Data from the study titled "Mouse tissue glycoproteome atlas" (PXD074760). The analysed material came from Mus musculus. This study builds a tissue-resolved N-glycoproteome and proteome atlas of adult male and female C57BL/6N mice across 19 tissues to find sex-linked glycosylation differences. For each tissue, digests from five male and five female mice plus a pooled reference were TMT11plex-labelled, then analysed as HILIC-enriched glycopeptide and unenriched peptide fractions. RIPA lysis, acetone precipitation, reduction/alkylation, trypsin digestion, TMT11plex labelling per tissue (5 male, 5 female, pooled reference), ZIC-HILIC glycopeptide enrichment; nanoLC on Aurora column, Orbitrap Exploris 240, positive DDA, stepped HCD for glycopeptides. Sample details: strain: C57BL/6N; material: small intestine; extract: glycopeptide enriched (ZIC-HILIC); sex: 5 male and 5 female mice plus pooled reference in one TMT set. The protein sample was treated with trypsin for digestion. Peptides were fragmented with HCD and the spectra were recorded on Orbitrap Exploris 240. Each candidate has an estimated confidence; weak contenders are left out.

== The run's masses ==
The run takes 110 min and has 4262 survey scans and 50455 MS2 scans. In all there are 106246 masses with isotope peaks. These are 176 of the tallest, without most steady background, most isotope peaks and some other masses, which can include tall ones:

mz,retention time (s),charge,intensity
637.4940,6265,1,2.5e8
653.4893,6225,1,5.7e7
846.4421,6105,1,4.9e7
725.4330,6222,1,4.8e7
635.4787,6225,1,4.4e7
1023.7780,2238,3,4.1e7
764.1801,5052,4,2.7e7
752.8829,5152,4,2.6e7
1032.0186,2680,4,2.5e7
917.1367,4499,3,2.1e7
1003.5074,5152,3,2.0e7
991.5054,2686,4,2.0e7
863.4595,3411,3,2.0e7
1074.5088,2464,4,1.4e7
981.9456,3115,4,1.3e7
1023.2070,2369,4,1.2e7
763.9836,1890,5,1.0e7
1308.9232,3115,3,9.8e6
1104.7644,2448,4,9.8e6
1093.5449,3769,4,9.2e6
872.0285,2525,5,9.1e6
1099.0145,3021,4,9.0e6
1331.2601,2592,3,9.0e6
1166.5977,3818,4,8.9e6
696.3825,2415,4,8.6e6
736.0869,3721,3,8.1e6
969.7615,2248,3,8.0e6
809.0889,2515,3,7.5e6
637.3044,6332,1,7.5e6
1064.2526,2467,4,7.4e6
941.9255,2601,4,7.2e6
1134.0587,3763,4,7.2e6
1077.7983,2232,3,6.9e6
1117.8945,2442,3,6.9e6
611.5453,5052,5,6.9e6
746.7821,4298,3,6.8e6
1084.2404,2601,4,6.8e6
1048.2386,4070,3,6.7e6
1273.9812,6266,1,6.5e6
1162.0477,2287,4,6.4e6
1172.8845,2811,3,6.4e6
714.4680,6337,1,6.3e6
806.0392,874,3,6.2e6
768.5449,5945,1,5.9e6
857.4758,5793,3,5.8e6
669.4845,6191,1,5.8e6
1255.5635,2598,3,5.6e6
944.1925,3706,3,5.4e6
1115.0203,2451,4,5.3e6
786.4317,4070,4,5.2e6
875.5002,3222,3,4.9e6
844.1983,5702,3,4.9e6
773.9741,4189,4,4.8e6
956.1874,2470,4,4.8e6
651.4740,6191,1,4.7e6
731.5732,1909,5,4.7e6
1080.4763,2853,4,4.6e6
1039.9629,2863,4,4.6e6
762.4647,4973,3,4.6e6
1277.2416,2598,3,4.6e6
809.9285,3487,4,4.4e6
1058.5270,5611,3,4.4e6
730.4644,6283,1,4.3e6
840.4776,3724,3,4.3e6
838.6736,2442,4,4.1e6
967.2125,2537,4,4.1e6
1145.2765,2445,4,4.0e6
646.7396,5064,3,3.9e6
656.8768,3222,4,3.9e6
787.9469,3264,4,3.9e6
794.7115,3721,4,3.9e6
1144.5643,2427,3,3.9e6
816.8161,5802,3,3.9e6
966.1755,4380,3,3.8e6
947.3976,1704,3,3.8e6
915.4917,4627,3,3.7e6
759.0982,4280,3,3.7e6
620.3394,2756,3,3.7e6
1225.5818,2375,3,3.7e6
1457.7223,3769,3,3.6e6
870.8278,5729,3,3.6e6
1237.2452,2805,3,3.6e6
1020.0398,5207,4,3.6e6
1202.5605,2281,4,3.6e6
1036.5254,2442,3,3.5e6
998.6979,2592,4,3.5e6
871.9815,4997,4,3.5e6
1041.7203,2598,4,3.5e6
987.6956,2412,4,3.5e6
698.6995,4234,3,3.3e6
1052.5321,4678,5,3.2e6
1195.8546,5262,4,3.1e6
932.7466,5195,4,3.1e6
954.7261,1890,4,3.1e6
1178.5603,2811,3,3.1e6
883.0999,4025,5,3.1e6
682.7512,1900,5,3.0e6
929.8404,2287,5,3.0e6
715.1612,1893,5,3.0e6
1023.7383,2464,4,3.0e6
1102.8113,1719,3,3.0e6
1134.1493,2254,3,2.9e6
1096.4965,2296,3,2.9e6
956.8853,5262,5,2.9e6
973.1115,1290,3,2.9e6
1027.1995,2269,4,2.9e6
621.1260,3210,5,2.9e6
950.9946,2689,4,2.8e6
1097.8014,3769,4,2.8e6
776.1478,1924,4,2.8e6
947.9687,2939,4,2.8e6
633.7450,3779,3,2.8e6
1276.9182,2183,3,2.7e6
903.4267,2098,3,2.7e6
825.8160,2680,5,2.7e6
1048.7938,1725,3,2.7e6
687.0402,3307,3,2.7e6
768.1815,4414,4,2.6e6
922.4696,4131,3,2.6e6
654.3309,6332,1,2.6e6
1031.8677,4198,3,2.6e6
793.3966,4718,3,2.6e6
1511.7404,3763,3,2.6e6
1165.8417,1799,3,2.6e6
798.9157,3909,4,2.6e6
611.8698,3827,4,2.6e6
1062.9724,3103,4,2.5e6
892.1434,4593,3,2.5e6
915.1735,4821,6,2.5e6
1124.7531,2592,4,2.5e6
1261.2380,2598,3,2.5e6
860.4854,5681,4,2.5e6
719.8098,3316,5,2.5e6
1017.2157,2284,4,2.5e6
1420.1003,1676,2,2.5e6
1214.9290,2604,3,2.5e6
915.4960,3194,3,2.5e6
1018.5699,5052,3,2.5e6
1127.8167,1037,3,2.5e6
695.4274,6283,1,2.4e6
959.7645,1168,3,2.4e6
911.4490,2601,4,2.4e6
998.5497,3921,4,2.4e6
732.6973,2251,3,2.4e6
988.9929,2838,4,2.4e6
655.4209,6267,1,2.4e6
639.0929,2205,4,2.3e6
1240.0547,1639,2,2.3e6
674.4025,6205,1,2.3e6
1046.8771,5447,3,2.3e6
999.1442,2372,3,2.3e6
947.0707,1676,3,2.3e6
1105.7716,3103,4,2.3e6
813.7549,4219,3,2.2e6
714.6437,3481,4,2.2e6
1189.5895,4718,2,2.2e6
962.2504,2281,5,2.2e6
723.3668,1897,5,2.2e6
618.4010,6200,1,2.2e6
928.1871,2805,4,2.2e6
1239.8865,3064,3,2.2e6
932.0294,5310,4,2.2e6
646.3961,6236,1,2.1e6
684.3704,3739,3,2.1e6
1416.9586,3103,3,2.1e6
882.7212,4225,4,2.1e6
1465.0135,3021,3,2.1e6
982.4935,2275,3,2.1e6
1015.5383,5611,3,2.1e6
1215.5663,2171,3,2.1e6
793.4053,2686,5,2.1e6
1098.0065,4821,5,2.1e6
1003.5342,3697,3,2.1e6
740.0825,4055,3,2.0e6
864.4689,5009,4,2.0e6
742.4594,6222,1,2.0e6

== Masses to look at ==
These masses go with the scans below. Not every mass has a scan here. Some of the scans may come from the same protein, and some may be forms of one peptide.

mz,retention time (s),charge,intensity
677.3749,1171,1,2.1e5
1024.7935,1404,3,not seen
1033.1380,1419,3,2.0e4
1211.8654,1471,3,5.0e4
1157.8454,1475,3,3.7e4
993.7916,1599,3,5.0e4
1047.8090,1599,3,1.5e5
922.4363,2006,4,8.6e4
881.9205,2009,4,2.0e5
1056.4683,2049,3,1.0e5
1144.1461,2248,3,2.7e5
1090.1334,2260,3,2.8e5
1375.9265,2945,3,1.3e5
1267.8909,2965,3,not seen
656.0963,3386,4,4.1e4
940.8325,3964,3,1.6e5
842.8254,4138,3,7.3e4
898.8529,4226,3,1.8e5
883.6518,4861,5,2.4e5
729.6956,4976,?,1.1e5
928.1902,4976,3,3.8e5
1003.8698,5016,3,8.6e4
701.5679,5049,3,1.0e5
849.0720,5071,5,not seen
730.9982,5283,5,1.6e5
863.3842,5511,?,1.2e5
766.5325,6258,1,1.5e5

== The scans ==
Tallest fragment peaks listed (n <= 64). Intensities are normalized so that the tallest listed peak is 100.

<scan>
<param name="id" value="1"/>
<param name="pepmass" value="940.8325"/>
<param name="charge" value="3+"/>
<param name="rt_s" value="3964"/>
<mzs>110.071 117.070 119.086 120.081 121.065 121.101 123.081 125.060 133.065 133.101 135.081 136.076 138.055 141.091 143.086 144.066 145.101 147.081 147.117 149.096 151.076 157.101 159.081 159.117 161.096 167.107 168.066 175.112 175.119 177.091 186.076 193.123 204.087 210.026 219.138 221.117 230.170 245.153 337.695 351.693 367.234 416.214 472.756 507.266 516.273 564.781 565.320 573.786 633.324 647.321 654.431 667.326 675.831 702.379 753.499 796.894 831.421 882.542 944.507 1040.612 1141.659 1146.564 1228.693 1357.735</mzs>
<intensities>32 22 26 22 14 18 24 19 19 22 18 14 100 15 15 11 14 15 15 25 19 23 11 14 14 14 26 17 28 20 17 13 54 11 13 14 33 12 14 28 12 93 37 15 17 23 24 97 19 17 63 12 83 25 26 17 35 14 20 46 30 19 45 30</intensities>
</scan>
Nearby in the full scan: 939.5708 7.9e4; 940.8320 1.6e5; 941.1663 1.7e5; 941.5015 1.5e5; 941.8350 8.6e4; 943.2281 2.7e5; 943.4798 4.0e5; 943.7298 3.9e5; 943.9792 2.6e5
Peptide call: (tmt)-TFSHELSDFGLESTTGEVPVVAIR (99%)
From: Protein disulfide-isomerase A3 (Pdia3, P27773)
Fragment assignments: 175.119 y(1); 654.431 y(6); 753.499 y(7); 882.542 y(8); 1040.612 y(10); 1141.659 y(11); 1228.693 y(12); 1357.735 y(13); 565.320 b(3); 702.379 b(4); 351.693 b(4)^2+; 831.421 b(5); 416.214 b(5)^2+; 944.507 b(6); 472.756 b(6)^2+; 516.273 b(7)^2+; 1146.564 b(8); 573.786 b(8)^2+; 647.321 b(9)^2+; 675.831 b(10)^2+; 796.894 b(12)^2+; 507.266 b(7)-H2O^2+; 564.781 b(8)-H2O^2+; 367.234 int(PVVA); 110.071 imm(H); 120.081 imm(F); 230.170 tag ion

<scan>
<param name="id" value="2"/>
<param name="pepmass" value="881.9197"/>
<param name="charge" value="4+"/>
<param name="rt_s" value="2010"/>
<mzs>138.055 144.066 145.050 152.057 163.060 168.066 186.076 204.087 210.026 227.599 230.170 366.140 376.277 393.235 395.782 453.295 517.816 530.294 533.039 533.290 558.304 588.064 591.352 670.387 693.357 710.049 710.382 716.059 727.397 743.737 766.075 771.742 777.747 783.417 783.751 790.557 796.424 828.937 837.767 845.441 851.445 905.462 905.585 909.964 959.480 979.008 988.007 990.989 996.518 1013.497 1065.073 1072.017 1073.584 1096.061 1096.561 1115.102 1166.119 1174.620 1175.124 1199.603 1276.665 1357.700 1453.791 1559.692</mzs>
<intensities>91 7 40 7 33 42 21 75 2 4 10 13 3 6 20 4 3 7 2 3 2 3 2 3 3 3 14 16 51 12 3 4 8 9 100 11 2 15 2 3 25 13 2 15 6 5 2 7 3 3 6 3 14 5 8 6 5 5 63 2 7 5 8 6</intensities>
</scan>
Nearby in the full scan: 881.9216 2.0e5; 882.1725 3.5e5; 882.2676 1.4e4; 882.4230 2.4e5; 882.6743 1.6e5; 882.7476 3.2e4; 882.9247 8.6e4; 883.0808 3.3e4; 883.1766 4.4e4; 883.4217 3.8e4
Peptide call: (tmt)-YHYNGTFEDGK(tmt)K(tmt) with an N-glycan of about 1379 Da, composition not settled (90%)
From: Peptidyl-prolyl cis-trans isomerase FKBP10 (Fkbp10, Q61576)
Fragment assignments: 376.277 y(1); 790.557 y(3); 395.782 y(3)^2+; 905.585 y(4); 453.295 y(4)^2+; 517.816 y(5)^2+; 591.352 y(6)^2+; 670.387 y(8)^2+; 393.235 b(1); 530.294 b(2); 693.357 b(3); 138.055 HexNAc fragment oxonium; 144.066 HexNAc fragment oxonium; 168.066 HexNAc-2H2O oxonium; 186.076 HexNAc-H2O oxonium; 204.087 HexNAc oxonium; 366.140 HexHexNAc oxonium; 588.064 Y1^4+; 716.059 Y0^3+; 783.751 Y1^3+; 851.445 Y2^3+; 905.462 Y3^3+; 959.480 Y4^3+; 1013.497 Y5^3+; 1073.584 Y0^2+; 1175.124 Y1^2+; 1276.665 Y2^2+; 1357.700 Y3^2+; 230.170 tag ion

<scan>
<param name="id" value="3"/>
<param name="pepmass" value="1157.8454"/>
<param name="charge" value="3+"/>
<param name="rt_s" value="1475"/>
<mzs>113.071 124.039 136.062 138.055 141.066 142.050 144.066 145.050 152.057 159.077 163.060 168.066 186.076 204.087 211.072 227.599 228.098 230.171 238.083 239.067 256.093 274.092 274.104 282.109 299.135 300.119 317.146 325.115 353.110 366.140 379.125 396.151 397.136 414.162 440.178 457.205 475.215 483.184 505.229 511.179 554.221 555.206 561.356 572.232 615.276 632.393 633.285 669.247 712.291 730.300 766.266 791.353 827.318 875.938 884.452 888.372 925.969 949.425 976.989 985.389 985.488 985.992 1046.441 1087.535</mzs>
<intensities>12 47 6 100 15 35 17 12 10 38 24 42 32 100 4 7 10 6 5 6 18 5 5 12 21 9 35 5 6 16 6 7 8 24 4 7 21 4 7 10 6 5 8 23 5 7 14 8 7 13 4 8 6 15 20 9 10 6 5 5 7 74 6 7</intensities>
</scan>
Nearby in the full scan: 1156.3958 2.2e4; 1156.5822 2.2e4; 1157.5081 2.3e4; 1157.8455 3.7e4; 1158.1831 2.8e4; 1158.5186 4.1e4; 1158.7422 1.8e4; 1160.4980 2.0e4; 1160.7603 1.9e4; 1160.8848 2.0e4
Peptide call: (tmt)-C(cam)DISNSTEAGQK(tmt) with an N-glycan of about 1703 Da, composition not settled, taking the precursor as the M+1 isotope peak (90%)
From: Angiotensin-converting enzyme 2 (Ace2, Q8R0I0)
Fragment assignments: 561.356 y(3); 632.393 y(4); 505.229 b(2); 138.055 HexNAc fragment oxonium; 144.066 HexNAc fragment oxonium; 168.066 HexNAc-2H2O oxonium; 186.076 HexNAc-H2O oxonium; 204.087 HexNAc oxonium; 366.140 HexHexNAc oxonium; 884.452 Y0^2+; 985.992 Y1^2+; 1087.535 Y2^2+; 230.171 tag ion

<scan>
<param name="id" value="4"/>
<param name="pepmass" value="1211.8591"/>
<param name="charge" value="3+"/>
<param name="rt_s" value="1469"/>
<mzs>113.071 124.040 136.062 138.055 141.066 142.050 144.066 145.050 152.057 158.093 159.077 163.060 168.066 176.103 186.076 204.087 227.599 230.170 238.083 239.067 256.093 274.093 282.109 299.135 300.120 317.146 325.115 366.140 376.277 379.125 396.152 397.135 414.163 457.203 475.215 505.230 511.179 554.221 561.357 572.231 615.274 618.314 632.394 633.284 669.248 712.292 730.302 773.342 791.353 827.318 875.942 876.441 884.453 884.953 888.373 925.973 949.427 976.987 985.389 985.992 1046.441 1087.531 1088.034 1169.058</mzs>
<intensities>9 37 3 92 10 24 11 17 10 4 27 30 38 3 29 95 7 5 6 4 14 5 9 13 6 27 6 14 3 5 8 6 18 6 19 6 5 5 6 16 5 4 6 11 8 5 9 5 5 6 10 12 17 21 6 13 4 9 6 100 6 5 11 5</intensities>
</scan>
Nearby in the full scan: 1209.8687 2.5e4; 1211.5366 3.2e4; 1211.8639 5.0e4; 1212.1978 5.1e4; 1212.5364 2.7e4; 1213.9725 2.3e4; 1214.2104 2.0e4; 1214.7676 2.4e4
Peptide call: (tmt)-C(cam)DISNSTEAGQK(tmt), glycosylated (about 1865 Da of glycan, composition uncertain), taking the precursor as the M+1 isotope peak (90%)
From: Angiotensin-converting enzyme 2 (Ace2, Q8R0I0)
Fragment assignments: 376.277 y(1); 561.357 y(3); 632.394 y(4); 505.230 b(2); 618.314 b(3); 138.055 HexNAc fragment oxonium; 144.066 HexNAc fragment oxonium; 168.066 HexNAc-2H2O oxonium; 186.076 HexNAc-H2O oxonium; 204.087 HexNAc oxonium; 366.140 HexHexNAc oxonium; 884.453 Y0^2+; 985.992 Y1^2+; 1087.531 Y2^2+; 230.170 tag ion; 884.953 Y0^2+ iso1; 1088.034 Y2^2+ iso1

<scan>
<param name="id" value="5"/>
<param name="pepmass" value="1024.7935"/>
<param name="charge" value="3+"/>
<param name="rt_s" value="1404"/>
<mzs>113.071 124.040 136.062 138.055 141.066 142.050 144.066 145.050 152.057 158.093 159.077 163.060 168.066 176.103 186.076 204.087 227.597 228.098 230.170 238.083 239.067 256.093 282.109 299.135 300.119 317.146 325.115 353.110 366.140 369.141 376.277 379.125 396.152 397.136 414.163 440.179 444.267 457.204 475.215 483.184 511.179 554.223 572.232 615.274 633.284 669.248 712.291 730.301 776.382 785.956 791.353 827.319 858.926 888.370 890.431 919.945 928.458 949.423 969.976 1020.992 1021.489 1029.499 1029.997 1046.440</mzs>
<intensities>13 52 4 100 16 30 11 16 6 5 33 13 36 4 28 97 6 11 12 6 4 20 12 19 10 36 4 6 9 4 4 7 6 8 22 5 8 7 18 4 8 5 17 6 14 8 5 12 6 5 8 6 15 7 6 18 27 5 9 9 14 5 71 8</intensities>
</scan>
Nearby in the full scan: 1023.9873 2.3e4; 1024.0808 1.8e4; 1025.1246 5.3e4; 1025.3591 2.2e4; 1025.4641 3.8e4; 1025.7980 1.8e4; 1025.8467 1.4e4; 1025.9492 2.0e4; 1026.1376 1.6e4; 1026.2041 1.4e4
Peptide call: (tmt)-VDC(cam)TANTNTC(cam)NK(tmt) plus an N-glycan near 1216 Da; its composition is open (90%)
From: Protein disulfide-isomerase A3 (Pdia3, P27773)
Fragment assignments: 376.277 y(1); 444.267 b(2); 776.382 b(5); 890.431 b(6); 138.055 HexNAc fragment oxonium; 144.066 HexNAc fragment oxonium; 168.066 HexNAc-2H2O oxonium; 186.076 HexNAc-H2O oxonium; 204.087 HexNAc oxonium; 366.140 HexHexNAc oxonium; 928.458 Y0^2+; 1029.997 Y1^2+; 299.135 int(TNT-H2O); 317.146 int(TNT); 230.170 tag ion

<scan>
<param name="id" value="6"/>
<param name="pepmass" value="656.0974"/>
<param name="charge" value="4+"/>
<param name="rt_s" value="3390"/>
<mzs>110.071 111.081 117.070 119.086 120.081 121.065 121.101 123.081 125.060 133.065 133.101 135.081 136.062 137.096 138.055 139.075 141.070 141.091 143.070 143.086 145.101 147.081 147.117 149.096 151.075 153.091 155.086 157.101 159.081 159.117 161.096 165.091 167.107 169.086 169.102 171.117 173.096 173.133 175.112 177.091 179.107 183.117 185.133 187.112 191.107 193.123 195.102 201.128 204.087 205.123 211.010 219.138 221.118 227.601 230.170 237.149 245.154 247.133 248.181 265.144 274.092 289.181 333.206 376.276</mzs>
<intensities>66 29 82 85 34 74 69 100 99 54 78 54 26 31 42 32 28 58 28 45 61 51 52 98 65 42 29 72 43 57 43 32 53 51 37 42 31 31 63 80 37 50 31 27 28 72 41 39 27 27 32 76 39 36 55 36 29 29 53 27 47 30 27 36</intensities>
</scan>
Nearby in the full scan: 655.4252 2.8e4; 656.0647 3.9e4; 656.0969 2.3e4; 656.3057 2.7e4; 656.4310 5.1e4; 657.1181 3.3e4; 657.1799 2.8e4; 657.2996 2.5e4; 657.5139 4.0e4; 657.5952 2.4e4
Peptide call: (tmt)-AFTHTAQYDEAISDYFRK(tmt) (60%) or something unlisted (40%)
From: Bifunctional purine biosynthesis protein ATIC (Atic, Q9CWJ9), if the peptide is right
Fragment assignments: 376.276 y(1); 110.071 imm(H); 120.081 imm(F); 230.170 tag ion

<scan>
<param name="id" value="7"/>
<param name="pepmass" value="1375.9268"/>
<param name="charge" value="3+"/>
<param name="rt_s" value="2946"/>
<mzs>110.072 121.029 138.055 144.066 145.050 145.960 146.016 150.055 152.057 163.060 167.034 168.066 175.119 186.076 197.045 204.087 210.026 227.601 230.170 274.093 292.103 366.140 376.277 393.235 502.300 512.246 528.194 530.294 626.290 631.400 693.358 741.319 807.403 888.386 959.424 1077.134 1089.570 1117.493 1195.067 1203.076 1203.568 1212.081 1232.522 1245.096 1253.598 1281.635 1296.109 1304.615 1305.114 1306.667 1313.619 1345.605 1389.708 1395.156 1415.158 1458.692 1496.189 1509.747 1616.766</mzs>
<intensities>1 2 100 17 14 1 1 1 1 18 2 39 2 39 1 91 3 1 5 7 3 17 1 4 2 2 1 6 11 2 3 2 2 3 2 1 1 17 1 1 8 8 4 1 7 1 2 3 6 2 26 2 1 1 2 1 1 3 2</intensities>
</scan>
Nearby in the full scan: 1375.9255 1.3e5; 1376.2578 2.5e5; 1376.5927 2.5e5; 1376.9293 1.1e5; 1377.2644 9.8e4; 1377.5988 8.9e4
Peptide call: (tmt)-YHYNGTLLDGTAFDNSYSR plus an N-glycan near 1703 Da; its composition is open (90%)
From: Peptidyl-prolyl cis-trans isomerase FKBP10 (Fkbp10, Q61576)
Fragment assignments: 175.119 y(1); 512.246 y(4); 626.290 y(5); 741.319 y(6); 888.386 y(7); 959.424 y(8); 1117.493 y(10); 1232.522 y(11); 1345.605 y(12); 1458.692 y(13); 1616.766 y(15); 393.235 b(1); 530.294 b(2); 693.358 b(3); 807.403 b(4); 1306.667 b(9); 502.300 a(2); 138.055 HexNAc fragment oxonium; 144.066 HexNAc fragment oxonium; 168.066 HexNAc-2H2O oxonium; 186.076 HexNAc-H2O oxonium; 204.087 HexNAc oxonium; 366.140 HexHexNAc oxonium; 528.194 Hex2HexNAc oxonium; 1212.081 Y0^2+; 1313.619 Y1^2+; 1415.158 Y2^2+; 1496.189 Y3^2+; 110.072 imm(H); 230.170 tag ion

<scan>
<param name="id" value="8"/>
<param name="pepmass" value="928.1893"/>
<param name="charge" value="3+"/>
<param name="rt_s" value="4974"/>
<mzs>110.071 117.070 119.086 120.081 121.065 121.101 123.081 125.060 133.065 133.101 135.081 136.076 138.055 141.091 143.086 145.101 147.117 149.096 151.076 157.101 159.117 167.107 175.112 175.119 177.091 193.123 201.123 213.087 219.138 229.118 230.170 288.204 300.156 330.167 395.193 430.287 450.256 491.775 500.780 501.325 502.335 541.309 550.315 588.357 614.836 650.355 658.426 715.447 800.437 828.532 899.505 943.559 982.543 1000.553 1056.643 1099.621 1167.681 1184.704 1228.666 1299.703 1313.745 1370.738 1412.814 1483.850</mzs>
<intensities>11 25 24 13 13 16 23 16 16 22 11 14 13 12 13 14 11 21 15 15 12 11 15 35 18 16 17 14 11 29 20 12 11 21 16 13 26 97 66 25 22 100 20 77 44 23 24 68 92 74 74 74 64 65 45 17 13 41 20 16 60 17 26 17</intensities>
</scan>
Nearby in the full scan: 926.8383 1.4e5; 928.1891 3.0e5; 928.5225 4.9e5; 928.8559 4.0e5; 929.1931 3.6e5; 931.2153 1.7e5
Peptide call: (tmt)-TVASPDVTVEAAVEQIDIGGVTLLR (99%)
From: Bifunctional purine biosynthesis protein ATIC (Atic, Q9CWJ9)
Fragment assignments: 175.119 y(1); 288.204 y(2); 502.335 y(4); 658.426 y(6); 715.447 y(7); 828.532 y(8); 943.559 y(9); 1056.643 y(10); 1184.704 y(11); 1313.745 y(12); 1412.814 y(13); 1483.850 y(14); 430.287 b(2); 501.325 b(3); 588.357 b(4); 800.437 b(6); 899.505 b(7); 1000.553 b(8); 1099.621 b(9); 1228.666 b(10); 1299.703 b(11); 1370.738 b(12); 1167.681 y(11)-NH3; 982.543 b(8)-H2O; 201.123 int(VT); 213.087 int(PD); 229.118 int(VE); 300.156 int(VEA); 330.167 int(TVE); 230.170 tag ion

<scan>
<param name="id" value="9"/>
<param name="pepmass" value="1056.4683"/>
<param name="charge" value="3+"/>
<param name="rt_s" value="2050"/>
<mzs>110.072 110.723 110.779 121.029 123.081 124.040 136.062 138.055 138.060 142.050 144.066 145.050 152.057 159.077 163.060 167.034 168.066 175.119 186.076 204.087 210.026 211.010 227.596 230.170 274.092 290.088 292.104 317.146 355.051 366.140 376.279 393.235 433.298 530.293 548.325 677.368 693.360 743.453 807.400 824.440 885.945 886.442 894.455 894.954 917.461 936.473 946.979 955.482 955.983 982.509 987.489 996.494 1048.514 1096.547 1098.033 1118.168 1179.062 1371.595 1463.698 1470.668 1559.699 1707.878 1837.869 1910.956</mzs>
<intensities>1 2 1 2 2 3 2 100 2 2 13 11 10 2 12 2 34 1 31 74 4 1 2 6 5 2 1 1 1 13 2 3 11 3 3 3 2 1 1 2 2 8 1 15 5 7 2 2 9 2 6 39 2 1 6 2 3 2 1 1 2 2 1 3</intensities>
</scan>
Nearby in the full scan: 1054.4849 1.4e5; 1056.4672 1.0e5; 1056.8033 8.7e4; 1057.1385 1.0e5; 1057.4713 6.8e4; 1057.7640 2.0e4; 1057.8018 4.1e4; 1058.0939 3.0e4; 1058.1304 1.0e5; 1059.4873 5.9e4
Peptide call: (tmt)-YHYNGTFEDGK(tmt) with an N-glycan of about 1378 Da, composition not settled (90%)
From: Peptidyl-prolyl cis-trans isomerase FKBP10 (Fkbp10, Q61576)
Fragment assignments: 376.279 y(1); 433.298 y(2); 548.325 y(3); 677.368 y(4); 824.440 y(5); 982.509 y(7); 1096.547 y(8); 393.235 b(1); 530.293 b(2); 693.360 b(3); 807.400 b(4); 138.055 HexNAc fragment oxonium; 144.066 HexNAc fragment oxonium; 168.066 HexNAc-2H2O oxonium; 186.076 HexNAc-H2O oxonium; 204.087 HexNAc oxonium; 366.140 HexHexNAc oxonium; 894.954 Y0^2+; 996.494 Y1^2+; 1098.033 Y2^2+; 1179.062 Y3^2+; 159.077 int(GT); 110.072 imm(H); 230.170 tag ion

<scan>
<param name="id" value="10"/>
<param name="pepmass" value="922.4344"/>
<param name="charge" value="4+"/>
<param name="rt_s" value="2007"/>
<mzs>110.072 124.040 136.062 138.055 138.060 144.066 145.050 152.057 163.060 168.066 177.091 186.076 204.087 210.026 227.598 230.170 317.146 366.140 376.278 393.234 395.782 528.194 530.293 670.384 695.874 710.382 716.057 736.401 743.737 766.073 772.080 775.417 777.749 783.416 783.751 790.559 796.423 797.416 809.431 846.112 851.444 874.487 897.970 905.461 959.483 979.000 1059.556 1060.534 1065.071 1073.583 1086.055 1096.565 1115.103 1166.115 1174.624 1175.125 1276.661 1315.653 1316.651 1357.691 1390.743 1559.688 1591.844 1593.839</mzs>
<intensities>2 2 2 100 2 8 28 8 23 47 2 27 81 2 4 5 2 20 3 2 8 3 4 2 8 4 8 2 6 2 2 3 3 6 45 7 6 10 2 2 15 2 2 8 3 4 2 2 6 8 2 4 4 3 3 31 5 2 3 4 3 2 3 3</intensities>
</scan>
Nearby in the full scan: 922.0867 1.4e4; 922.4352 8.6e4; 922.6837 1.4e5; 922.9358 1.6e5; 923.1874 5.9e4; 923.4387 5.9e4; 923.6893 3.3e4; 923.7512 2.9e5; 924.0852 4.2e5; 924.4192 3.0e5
Peptide call: (tmt)-YHYNGTFEDGK(tmt)K(tmt), glycosylated (about 1541 Da of glycan, composition uncertain) (90%)
From: Peptidyl-prolyl cis-trans isomerase FKBP10 (Fkbp10, Q61576)
Fragment assignments: 376.278 y(1); 790.559 y(3); 395.782 y(3)^2+; 670.384 y(8)^2+; 393.234 b(1); 530.293 b(2); 138.055 HexNAc fragment oxonium; 144.066 HexNAc fragment oxonium; 168.066 HexNAc-2H2O oxonium; 186.076 HexNAc-H2O oxonium; 204.087 HexNAc oxonium; 366.140 HexHexNAc oxonium; 528.194 Hex2HexNAc oxonium; 716.057 Y0^3+; 783.751 Y1^3+; 851.444 Y2^3+; 905.461 Y3^3+; 959.483 Y4^3+; 1073.583 Y0^2+; 1175.125 Y1^2+; 1276.661 Y2^2+; 1357.691 Y3^2+; 110.072 imm(H); 230.170 tag ion

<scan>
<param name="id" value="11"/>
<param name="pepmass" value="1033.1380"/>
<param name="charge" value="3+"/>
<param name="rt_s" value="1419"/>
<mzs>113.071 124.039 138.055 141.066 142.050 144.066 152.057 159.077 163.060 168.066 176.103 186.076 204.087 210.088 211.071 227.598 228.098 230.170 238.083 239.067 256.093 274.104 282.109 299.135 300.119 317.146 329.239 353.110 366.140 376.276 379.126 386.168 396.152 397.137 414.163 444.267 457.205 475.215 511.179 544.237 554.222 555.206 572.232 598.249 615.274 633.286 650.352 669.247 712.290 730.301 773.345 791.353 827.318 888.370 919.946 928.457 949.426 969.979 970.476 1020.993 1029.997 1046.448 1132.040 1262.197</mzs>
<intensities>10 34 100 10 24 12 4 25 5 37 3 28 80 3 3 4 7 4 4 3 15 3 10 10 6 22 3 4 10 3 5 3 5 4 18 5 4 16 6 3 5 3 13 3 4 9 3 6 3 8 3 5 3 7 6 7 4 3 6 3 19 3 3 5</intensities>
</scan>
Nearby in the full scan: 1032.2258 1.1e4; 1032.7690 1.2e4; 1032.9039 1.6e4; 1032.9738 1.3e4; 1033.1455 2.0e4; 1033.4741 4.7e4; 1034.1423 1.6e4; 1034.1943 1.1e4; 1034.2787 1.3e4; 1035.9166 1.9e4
Peptide call: (tmt)-VDC(cam)TANTNTC(cam)NK(tmt) with an N-glycan of about 1241 Da, composition not settled (90%)
From: Protein disulfide-isomerase A3 (Pdia3, P27773)
Fragment assignments: 376.276 y(1); 650.352 y(3); 329.239 b(1); 444.267 b(2); 138.055 HexNAc fragment oxonium; 144.066 HexNAc fragment oxonium; 168.066 HexNAc-2H2O oxonium; 186.076 HexNAc-H2O oxonium; 204.087 HexNAc oxonium; 366.140 HexHexNAc oxonium; 928.457 Y0^2+; 1029.997 Y1^2+; 299.135 int(TNT-H2O); 317.146 int(TNT); 230.170 tag ion

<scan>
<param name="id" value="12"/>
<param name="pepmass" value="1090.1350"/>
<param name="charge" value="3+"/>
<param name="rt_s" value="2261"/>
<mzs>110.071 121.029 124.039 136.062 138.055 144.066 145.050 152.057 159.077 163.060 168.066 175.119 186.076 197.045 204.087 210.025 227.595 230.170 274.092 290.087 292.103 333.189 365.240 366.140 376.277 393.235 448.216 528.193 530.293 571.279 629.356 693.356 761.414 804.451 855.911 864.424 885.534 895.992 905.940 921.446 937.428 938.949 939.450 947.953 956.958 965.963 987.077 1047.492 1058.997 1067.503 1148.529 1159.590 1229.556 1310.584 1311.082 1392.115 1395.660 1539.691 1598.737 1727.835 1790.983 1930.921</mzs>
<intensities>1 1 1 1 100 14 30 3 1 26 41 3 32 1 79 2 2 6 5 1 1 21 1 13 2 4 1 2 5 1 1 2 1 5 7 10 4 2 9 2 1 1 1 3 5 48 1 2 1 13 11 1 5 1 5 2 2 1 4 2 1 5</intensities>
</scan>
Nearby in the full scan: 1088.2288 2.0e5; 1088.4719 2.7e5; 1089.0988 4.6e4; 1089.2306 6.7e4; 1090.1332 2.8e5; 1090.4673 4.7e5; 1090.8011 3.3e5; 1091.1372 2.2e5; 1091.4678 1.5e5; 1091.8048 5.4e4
Peptide call: (tmt)-YHYNC(cam)SLLDGTR plus an N-glycan near 1541 Da; its composition is open (90%)
From: Peptidyl-prolyl cis-trans isomerase FKBP10 (Fkbp10, Q61576)
Fragment assignments: 175.119 y(1); 333.189 y(3); 448.216 y(4); 761.414 y(7); 921.446 y(8); 393.235 b(1); 530.293 b(2); 693.356 b(3); 1395.660 b(9); 365.240 a(1); 138.055 HexNAc fragment oxonium; 144.066 HexNAc fragment oxonium; 168.066 HexNAc-2H2O oxonium; 186.076 HexNAc-H2O oxonium; 204.087 HexNAc oxonium; 366.140 HexHexNAc oxonium; 528.193 Hex2HexNAc oxonium; 864.424 Y0^2+; 965.963 Y1^2+; 1067.503 Y2^2+; 1148.529 Y3^2+; 1229.556 Y4^2+; 1310.584 Y5^2+; 1727.835 Y0; 1930.921 Y1; 159.077 int(GT); 110.071 imm(H); 230.170 tag ion

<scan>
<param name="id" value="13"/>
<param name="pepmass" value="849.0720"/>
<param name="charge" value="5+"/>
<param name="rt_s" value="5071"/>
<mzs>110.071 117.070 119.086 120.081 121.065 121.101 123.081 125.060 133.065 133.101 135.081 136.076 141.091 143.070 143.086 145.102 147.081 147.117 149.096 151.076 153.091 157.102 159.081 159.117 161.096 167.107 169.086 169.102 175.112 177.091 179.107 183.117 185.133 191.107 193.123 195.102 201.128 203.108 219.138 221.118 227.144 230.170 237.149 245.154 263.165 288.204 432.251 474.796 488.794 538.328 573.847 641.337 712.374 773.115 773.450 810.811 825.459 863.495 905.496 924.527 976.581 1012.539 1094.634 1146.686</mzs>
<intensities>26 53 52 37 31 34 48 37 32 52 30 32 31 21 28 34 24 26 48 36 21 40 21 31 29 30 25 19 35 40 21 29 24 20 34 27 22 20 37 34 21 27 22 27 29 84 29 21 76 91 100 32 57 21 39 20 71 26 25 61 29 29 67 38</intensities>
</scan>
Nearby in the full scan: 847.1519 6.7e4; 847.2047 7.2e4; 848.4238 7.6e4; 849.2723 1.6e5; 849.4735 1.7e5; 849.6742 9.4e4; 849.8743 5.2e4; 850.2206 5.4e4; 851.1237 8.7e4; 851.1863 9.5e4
Peptide call: (tmt)-RSGVAYIVAPSGSTADK(tmt)VVIEAC(cam)DELGIVLAHTDLR (90%)
From: Bifunctional purine biosynthesis protein ATIC (Atic, Q9CWJ9)
Fragment assignments: 288.204 y(2); 641.337 y(5); 712.374 y(6); 825.459 y(7); 924.527 y(8); 1094.634 y(10); 1012.539 y(18)^2+; 863.495 b(6); 432.251 b(6)^2+; 976.581 b(7); 488.794 b(7)^2+; 538.328 b(8)^2+; 1146.686 b(9); 573.847 b(9)^2+; 773.115 b(19)^3+; 810.811 b(20)^3+; 110.071 imm(H); 136.076 imm(Y); 230.170 tag ion; 773.450 b(19)^3+ iso1

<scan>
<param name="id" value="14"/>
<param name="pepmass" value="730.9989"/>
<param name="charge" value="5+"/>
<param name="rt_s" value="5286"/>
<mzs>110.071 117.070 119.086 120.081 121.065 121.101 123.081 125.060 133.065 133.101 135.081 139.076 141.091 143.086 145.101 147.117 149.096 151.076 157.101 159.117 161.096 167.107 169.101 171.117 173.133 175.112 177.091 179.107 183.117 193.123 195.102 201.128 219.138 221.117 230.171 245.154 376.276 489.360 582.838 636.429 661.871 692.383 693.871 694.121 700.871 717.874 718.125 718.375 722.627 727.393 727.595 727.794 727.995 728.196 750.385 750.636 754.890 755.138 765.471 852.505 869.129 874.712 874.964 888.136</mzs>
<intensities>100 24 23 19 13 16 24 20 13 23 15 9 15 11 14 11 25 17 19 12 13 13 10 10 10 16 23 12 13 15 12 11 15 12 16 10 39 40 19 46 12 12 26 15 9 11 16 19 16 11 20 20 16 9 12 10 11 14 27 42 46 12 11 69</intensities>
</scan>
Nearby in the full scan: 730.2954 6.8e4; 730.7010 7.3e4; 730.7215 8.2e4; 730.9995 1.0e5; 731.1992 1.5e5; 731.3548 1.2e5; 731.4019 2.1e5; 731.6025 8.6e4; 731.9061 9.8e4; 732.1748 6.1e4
Peptide call: (tmt)-FISDK(tmt)DASVVGFFRDLFSDGHSEFLK(tmt) (90%)
From: Protein disulfide-isomerase A3 (Pdia3, P27773)
Fragment assignments: 376.276 y(1); 489.360 y(2); 636.429 y(3); 765.471 y(4); 852.505 y(5); 692.383 b(4); 582.838 b(6)^2+; 661.871 b(8)^2+; 869.129 b(19)^3+; 888.136 b(20)^3+; 727.393 prec-H2O^5+; 727.595 prec-NH3^5+; 110.071 imm(H); 120.081 imm(F); 230.171 tag ion; 727.794 prec-NH3^5+ iso1; 727.995 prec-NH3^5+ iso2; 728.196 prec-NH3^5+ iso3

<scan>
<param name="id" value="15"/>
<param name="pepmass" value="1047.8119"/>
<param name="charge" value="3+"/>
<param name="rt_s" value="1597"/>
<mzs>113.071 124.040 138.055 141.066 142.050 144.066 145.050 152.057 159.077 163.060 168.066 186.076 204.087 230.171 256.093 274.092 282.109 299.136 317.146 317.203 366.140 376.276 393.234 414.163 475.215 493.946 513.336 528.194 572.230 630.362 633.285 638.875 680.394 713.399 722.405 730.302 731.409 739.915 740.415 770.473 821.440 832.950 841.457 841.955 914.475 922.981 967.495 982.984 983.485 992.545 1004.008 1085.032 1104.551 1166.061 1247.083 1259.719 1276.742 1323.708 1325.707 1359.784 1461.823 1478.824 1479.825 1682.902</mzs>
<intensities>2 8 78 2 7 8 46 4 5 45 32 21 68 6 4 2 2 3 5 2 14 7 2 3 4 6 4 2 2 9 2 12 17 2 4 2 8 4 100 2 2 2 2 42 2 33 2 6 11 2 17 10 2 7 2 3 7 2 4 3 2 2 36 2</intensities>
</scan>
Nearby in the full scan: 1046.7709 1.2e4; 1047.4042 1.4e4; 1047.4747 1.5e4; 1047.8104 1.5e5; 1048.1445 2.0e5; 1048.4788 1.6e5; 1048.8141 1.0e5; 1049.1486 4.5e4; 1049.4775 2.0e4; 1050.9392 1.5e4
Peptide call: (tmt)-YNGSLHK(tmt), glycosylated (about 1865 Da of glycan, composition uncertain) (90%)
From: Angiotensin-converting enzyme 2 (Ace2, Q8R0I0)
Fragment assignments: 376.276 y(1); 513.336 y(2); 770.473 y(5); 393.234 b(1); 138.055 HexNAc fragment oxonium; 144.066 HexNAc fragment oxonium; 168.066 HexNAc-2H2O oxonium; 186.076 HexNAc-H2O oxonium; 204.087 HexNAc oxonium; 366.140 HexHexNAc oxonium; 493.946 Y1^3+; 528.194 Hex2HexNAc oxonium; 638.875 Y0^2+; 740.415 Y1^2+; 841.955 Y2^2+; 922.981 Y3^2+; 1004.008 Y4^2+; 1085.032 Y5^2+; 1276.742 Y0; 1479.825 Y1; 1682.902 Y2; 230.171 tag ion

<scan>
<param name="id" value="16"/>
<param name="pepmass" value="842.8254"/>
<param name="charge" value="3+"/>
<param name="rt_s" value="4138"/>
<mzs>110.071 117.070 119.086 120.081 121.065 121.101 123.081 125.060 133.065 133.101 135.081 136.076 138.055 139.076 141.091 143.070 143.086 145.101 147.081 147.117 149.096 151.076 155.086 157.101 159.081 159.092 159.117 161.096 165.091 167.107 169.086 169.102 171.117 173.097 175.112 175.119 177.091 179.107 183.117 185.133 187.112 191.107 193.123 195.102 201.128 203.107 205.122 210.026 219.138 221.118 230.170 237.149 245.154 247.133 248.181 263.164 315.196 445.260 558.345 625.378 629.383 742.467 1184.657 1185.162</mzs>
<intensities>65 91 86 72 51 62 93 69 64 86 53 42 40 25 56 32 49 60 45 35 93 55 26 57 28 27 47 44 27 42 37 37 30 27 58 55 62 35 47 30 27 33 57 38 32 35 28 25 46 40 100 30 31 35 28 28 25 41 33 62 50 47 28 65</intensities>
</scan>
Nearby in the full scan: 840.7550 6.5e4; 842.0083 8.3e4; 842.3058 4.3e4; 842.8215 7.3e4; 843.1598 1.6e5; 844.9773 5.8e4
Peptide call: (tmt)-SQLALFSVSDK(tmt)TGLVEFAR (80%) or something unlisted (20%)
From: Bifunctional purine biosynthesis protein ATIC (Atic, Q9CWJ9), if the peptide is right
Fragment assignments: 175.119 y(1); 625.378 y(9)^2+; 445.260 b(2); 558.345 b(3); 629.383 b(4); 742.467 b(5); 120.081 imm(F); 230.170 tag ion

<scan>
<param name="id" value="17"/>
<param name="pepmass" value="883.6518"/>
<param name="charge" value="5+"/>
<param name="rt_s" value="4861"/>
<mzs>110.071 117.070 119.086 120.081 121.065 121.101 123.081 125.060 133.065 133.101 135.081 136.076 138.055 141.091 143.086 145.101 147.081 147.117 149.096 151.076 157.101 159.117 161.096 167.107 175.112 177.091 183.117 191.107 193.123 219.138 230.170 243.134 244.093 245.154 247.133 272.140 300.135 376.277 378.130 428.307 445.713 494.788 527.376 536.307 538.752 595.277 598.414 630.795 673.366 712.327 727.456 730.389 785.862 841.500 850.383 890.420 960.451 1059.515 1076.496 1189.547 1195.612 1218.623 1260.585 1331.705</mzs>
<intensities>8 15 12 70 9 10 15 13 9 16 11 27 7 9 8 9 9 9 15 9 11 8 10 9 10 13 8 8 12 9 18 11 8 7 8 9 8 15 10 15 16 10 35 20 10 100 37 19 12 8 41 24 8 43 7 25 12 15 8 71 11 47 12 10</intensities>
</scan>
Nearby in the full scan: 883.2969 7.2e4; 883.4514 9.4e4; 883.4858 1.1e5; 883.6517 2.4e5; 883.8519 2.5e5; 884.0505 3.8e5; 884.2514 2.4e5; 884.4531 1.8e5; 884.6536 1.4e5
Peptide call: (tmt)-VVVAENFDDIVNEEDK(tmt)DVLIEFYAP(ox)WC(cam)GHC(cam)K(tmt) (90%)
From: Protein disulfide-isomerase A3 (Pdia3, P27773)
Fragment assignments: 376.277 y(1); 536.307 y(2); 673.366 y(3); 730.389 y(4); 890.420 y(5); 445.713 y(5)^2+; 1076.496 y(6); 538.752 y(6)^2+; 1189.547 y(7); 595.277 y(7)^2+; 1260.585 y(8); 630.795 y(8)^2+; 712.327 y(9)^2+; 785.862 y(10)^2+; 850.383 y(11)^2+; 428.307 b(2); 527.376 b(3); 598.414 b(4); 727.456 b(5); 841.500 b(6); 1218.623 b(9); 1331.705 b(10); 1195.612 b(17)^2+; 243.134 int(IE); 244.093 int(EN); 272.140 int(P(ox)W-CO); 300.135 int(P(ox)W); 378.130 int(FDD); 110.071 imm(H); 120.081 imm(F); 136.076 imm(Y); 230.170 tag ion

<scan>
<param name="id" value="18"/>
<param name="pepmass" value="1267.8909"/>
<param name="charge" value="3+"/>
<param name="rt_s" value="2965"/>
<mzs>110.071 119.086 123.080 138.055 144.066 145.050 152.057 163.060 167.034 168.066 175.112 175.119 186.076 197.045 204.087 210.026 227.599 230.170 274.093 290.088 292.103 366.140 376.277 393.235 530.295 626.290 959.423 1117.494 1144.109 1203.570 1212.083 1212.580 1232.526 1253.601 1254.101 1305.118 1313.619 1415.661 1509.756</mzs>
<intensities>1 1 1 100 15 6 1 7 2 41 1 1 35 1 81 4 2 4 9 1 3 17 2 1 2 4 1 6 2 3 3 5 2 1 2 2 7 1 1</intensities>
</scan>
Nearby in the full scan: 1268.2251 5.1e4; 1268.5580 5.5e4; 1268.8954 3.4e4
Peptide call: (tmt)-YHYNGTLLDGTAFDNSYSR carrying about 1379 Da of N-glycan of unsettled composition (90%)
From: Peptidyl-prolyl cis-trans isomerase FKBP10 (Fkbp10, Q61576)
Fragment assignments: 175.119 y(1); 626.290 y(5); 959.423 y(8); 1117.494 y(10); 1232.526 y(11); 393.235 b(1); 530.295 b(2); 138.055 HexNAc fragment oxonium; 144.066 HexNAc fragment oxonium; 168.066 HexNAc-2H2O oxonium; 186.076 HexNAc-H2O oxonium; 204.087 HexNAc oxonium; 366.140 HexHexNAc oxonium; 1212.083 Y0^2+; 1313.619 Y1^2+; 110.071 imm(H); 230.170 tag ion; 1212.580 Y0^2+ iso1

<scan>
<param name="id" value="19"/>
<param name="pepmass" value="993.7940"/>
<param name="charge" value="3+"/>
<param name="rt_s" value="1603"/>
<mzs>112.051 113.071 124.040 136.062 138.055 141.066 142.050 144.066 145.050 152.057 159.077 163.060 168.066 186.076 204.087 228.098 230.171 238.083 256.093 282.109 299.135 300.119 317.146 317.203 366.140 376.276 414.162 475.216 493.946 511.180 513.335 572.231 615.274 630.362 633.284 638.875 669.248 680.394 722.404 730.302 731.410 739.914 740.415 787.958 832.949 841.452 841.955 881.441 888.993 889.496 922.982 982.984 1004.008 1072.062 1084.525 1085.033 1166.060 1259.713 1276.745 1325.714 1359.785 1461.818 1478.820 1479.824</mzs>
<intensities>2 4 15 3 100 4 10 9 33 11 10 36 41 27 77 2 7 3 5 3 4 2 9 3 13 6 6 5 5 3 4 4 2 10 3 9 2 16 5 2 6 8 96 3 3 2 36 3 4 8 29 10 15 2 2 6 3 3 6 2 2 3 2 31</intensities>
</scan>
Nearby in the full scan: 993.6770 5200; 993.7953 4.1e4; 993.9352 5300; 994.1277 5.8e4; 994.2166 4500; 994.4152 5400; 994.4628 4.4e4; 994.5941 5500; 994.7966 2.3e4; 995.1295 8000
Peptide call: (tmt)-YNGSLHK(tmt), glycosylated (about 1703 Da of glycan, composition uncertain) (90%)
From: Angiotensin-converting enzyme 2 (Ace2, Q8R0I0)
Fragment assignments: 376.276 y(1); 513.335 y(2); 138.055 HexNAc fragment oxonium; 144.066 HexNAc fragment oxonium; 168.066 HexNAc-2H2O oxonium; 186.076 HexNAc-H2O oxonium; 204.087 HexNAc oxonium; 366.140 HexHexNAc oxonium; 493.946 Y1^3+; 638.875 Y0^2+; 740.415 Y1^2+; 841.955 Y2^2+; 922.982 Y3^2+; 1004.008 Y4^2+; 1085.033 Y5^2+; 1276.745 Y0; 1479.824 Y1; 230.171 tag ion

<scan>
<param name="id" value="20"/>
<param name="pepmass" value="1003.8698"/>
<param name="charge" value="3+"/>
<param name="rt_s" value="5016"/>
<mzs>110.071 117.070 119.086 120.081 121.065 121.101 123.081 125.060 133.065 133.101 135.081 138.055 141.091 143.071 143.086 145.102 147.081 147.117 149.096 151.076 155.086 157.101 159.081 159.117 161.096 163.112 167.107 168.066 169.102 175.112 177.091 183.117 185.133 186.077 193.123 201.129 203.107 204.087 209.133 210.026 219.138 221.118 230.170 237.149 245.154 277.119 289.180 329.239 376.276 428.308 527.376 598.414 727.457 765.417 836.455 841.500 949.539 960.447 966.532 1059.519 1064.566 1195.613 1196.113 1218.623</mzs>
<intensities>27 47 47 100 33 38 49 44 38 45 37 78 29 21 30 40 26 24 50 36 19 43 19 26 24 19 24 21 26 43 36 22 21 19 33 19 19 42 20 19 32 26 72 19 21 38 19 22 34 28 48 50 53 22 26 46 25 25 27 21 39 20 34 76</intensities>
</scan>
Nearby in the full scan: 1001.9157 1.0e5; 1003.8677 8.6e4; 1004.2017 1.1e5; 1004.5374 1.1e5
Against scan 17, this peptide measures about 1404.64 Da lighter. Shared peaks include scan 17's b(2), b(3), b(4), b(5), b(6), b(9) and b(17)^2+.
Peptide call: (tmt)-VVVAENFDDIVNEEDK(tmt)DVLIEF (90%)
From: Protein disulfide-isomerase A3 (Pdia3, P27773)
Fragment assignments: 329.239 b(1); 428.308 b(2); 527.376 b(3); 598.414 b(4); 727.457 b(5); 841.500 b(6); 1218.623 b(9); 1195.613 b(17)^2+; 277.119 y(2)-H2O; 120.081 imm(F); 230.170 tag ion; 1196.113 b(17)^2+ iso1

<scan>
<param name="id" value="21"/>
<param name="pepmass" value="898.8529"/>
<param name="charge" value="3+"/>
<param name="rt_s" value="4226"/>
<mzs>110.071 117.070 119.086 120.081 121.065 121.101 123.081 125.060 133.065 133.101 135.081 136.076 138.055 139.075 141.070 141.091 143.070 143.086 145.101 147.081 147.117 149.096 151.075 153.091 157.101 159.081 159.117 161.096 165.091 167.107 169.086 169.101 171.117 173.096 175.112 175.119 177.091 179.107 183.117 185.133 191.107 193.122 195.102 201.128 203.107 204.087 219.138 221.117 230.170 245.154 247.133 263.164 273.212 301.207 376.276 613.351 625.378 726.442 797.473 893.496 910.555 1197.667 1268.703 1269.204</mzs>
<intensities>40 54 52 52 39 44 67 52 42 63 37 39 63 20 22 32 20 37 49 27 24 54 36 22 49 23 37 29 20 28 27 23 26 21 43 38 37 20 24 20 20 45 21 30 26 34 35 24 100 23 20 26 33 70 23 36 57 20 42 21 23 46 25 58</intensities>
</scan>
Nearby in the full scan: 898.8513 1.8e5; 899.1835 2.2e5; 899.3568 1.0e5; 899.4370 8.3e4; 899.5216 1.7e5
Peptide call: (tmt)-APSQLALFSVSDK(tmt)TGLVEFAR (90%)
From: Bifunctional purine biosynthesis protein ATIC (Atic, Q9CWJ9)
Fragment assignments: 175.119 y(1); 625.378 y(9)^2+; 1197.667 y(20)^2+; 301.207 b(1); 613.351 b(4); 726.442 b(5); 797.473 b(6); 910.555 b(7); 273.212 a(1); 120.081 imm(F); 230.170 tag ion

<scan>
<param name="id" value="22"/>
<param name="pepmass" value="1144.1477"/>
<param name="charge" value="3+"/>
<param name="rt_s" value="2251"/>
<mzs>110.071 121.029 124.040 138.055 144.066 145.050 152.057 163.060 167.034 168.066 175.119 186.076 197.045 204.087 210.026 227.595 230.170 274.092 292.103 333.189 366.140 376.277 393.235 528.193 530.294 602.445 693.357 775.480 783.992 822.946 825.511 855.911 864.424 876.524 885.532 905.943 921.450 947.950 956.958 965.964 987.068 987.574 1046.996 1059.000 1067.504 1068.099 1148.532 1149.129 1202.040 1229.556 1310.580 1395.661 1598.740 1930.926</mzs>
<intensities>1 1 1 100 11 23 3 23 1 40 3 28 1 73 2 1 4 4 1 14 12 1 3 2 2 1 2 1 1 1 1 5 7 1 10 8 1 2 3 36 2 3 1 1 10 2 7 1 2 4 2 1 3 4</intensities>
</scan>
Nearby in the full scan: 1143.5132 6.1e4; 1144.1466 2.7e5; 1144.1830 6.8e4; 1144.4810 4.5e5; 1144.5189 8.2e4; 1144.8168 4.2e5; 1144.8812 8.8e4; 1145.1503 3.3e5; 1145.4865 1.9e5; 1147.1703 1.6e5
Peptide call: (tmt)-YHYNC(cam)SLLDGTR, glycosylated (about 1703 Da of glycan, composition uncertain) (90%)
From: Peptidyl-prolyl cis-trans isomerase FKBP10 (Fkbp10, Q61576)
Fragment assignments: 175.119 y(1); 333.189 y(3); 921.450 y(8); 393.235 b(1); 530.294 b(2); 693.357 b(3); 1395.661 b(9); 138.055 HexNAc fragment oxonium; 144.066 HexNAc fragment oxonium; 168.066 HexNAc-2H2O oxonium; 186.076 HexNAc-H2O oxonium; 204.087 HexNAc oxonium; 366.140 HexHexNAc oxonium; 528.193 Hex2HexNAc oxonium; 864.424 Y0^2+; 965.964 Y1^2+; 1067.504 Y2^2+; 1148.532 Y3^2+; 1229.556 Y4^2+; 1310.580 Y5^2+; 1930.926 Y1; 110.071 imm(H); 230.170 tag ion

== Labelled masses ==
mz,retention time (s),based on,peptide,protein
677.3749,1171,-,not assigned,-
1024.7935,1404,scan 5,(tmt)-VDC(cam)TANTNTC(cam)NK(tmt) plus an N-glycan near 1216 Da; its composition is open,Pdia3
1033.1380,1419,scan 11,"(tmt)-VDC(cam)TANTNTC(cam)NK(tmt), glycosylated (about 1241 Da of glycan, composition uncertain)",Pdia3
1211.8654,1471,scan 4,"(tmt)-C(cam)DISNSTEAGQK(tmt) plus an N-glycan near 1865 Da; its composition is open, taking the precursor as the M+1 isotope peak",Ace2
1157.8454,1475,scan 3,"(tmt)-C(cam)DISNSTEAGQK(tmt), glycosylated (about 1703 Da of glycan, composition uncertain), taking the precursor as the M+1 isotope peak",Ace2
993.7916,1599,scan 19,"(tmt)-YNGSLHK(tmt), glycosylated (about 1703 Da of glycan, composition uncertain)",Ace2
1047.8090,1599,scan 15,(tmt)-YNGSLHK(tmt) carrying about 1865 Da of N-glycan of unsettled composition,Ace2
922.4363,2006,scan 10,(tmt)-YHYNGTFEDGK(tmt)K(tmt) plus an N-glycan near 1541 Da; its composition is open,Fkbp10
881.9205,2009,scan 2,"(tmt)-YHYNGTFEDGK(tmt)K(tmt) with an N-glycan of about 1379 Da, composition not settled",Fkbp10
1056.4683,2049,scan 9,(tmt)-YHYNGTFEDGK(tmt) plus an N-glycan near 1378 Da; its composition is open,Fkbp10
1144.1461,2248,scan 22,(tmt)-YHYNC(cam)SLLDGTR carrying about 1703 Da of N-glycan of unsettled composition,Fkbp10
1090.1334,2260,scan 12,"(tmt)-YHYNC(cam)SLLDGTR with an N-glycan of about 1541 Da, composition not settled",Fkbp10
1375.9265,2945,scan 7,"(tmt)-YHYNGTLLDGTAFDNSYSR with an N-glycan of about 1703 Da, composition not settled",Fkbp10
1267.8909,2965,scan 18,"(tmt)-YHYNGTLLDGTAFDNSYSR, glycosylated (about 1379 Da of glycan, composition uncertain)",Fkbp10
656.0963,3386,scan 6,(tmt)-AFTHTAQYDEAISDYFRK(tmt) (uncertain),"Atic, if the peptide is right"
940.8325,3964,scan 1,(tmt)-TFSHELSDFGLESTTGEVPVVAIR,Pdia3
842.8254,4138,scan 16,(tmt)-SQLALFSVSDK(tmt)TGLVEFAR (uncertain),"Atic, if the peptide is right"
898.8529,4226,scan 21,(tmt)-APSQLALFSVSDK(tmt)TGLVEFAR,Atic
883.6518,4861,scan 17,(tmt)-VVVAENFDDIVNEEDK(tmt)DVLIEFYAP(ox)WC(cam)GHC(cam)K(tmt),Pdia3
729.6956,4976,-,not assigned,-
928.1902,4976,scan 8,(tmt)-TVASPDVTVEAAVEQIDIGGVTLLR,Atic
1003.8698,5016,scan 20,(tmt)-VVVAENFDDIVNEEDK(tmt)DVLIEF,Pdia3
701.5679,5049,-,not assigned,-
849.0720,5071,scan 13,(tmt)-RSGVAYIVAPSGSTADK(tmt)VVIEAC(cam)DELGIVLAHTDLR,Atic
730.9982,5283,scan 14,(tmt)-FISDK(tmt)DASVVGFFRDLFSDGHSEFLK(tmt),Pdia3
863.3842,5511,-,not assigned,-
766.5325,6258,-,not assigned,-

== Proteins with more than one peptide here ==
- Scans 1, 5, 11, 14, 17 and 20: 5 peptides of Protein disulfide-isomerase A3 (Pdia3, P27773). These scans cover residues 83-94, 148-173, 306-329 and 380-410 of its 505 residues.
- Scans 2, 7, 9, 10, 12, 18 and 22: 4 peptides of Peptidyl-prolyl cis-trans isomerase FKBP10 (Fkbp10, Q61576). These scans cover residues 66-77, 178-196 and 403-414 of its 581 residues.
- Scans 3, 4, 15 and 19: 2 peptides of Angiotensin-converting enzyme 2 (Ace2, Q8R0I0). These scans cover residues 535-553 of its 805 residues.
- Scans 8, 13 and 21: 3 peptides of Bifunctional purine biosynthesis protein ATIC (Atic, Q9CWJ9). These scans cover residues 2-22, 109-133 and 553-588 of its 592 residues. Scans 6 and 16 may belong here too.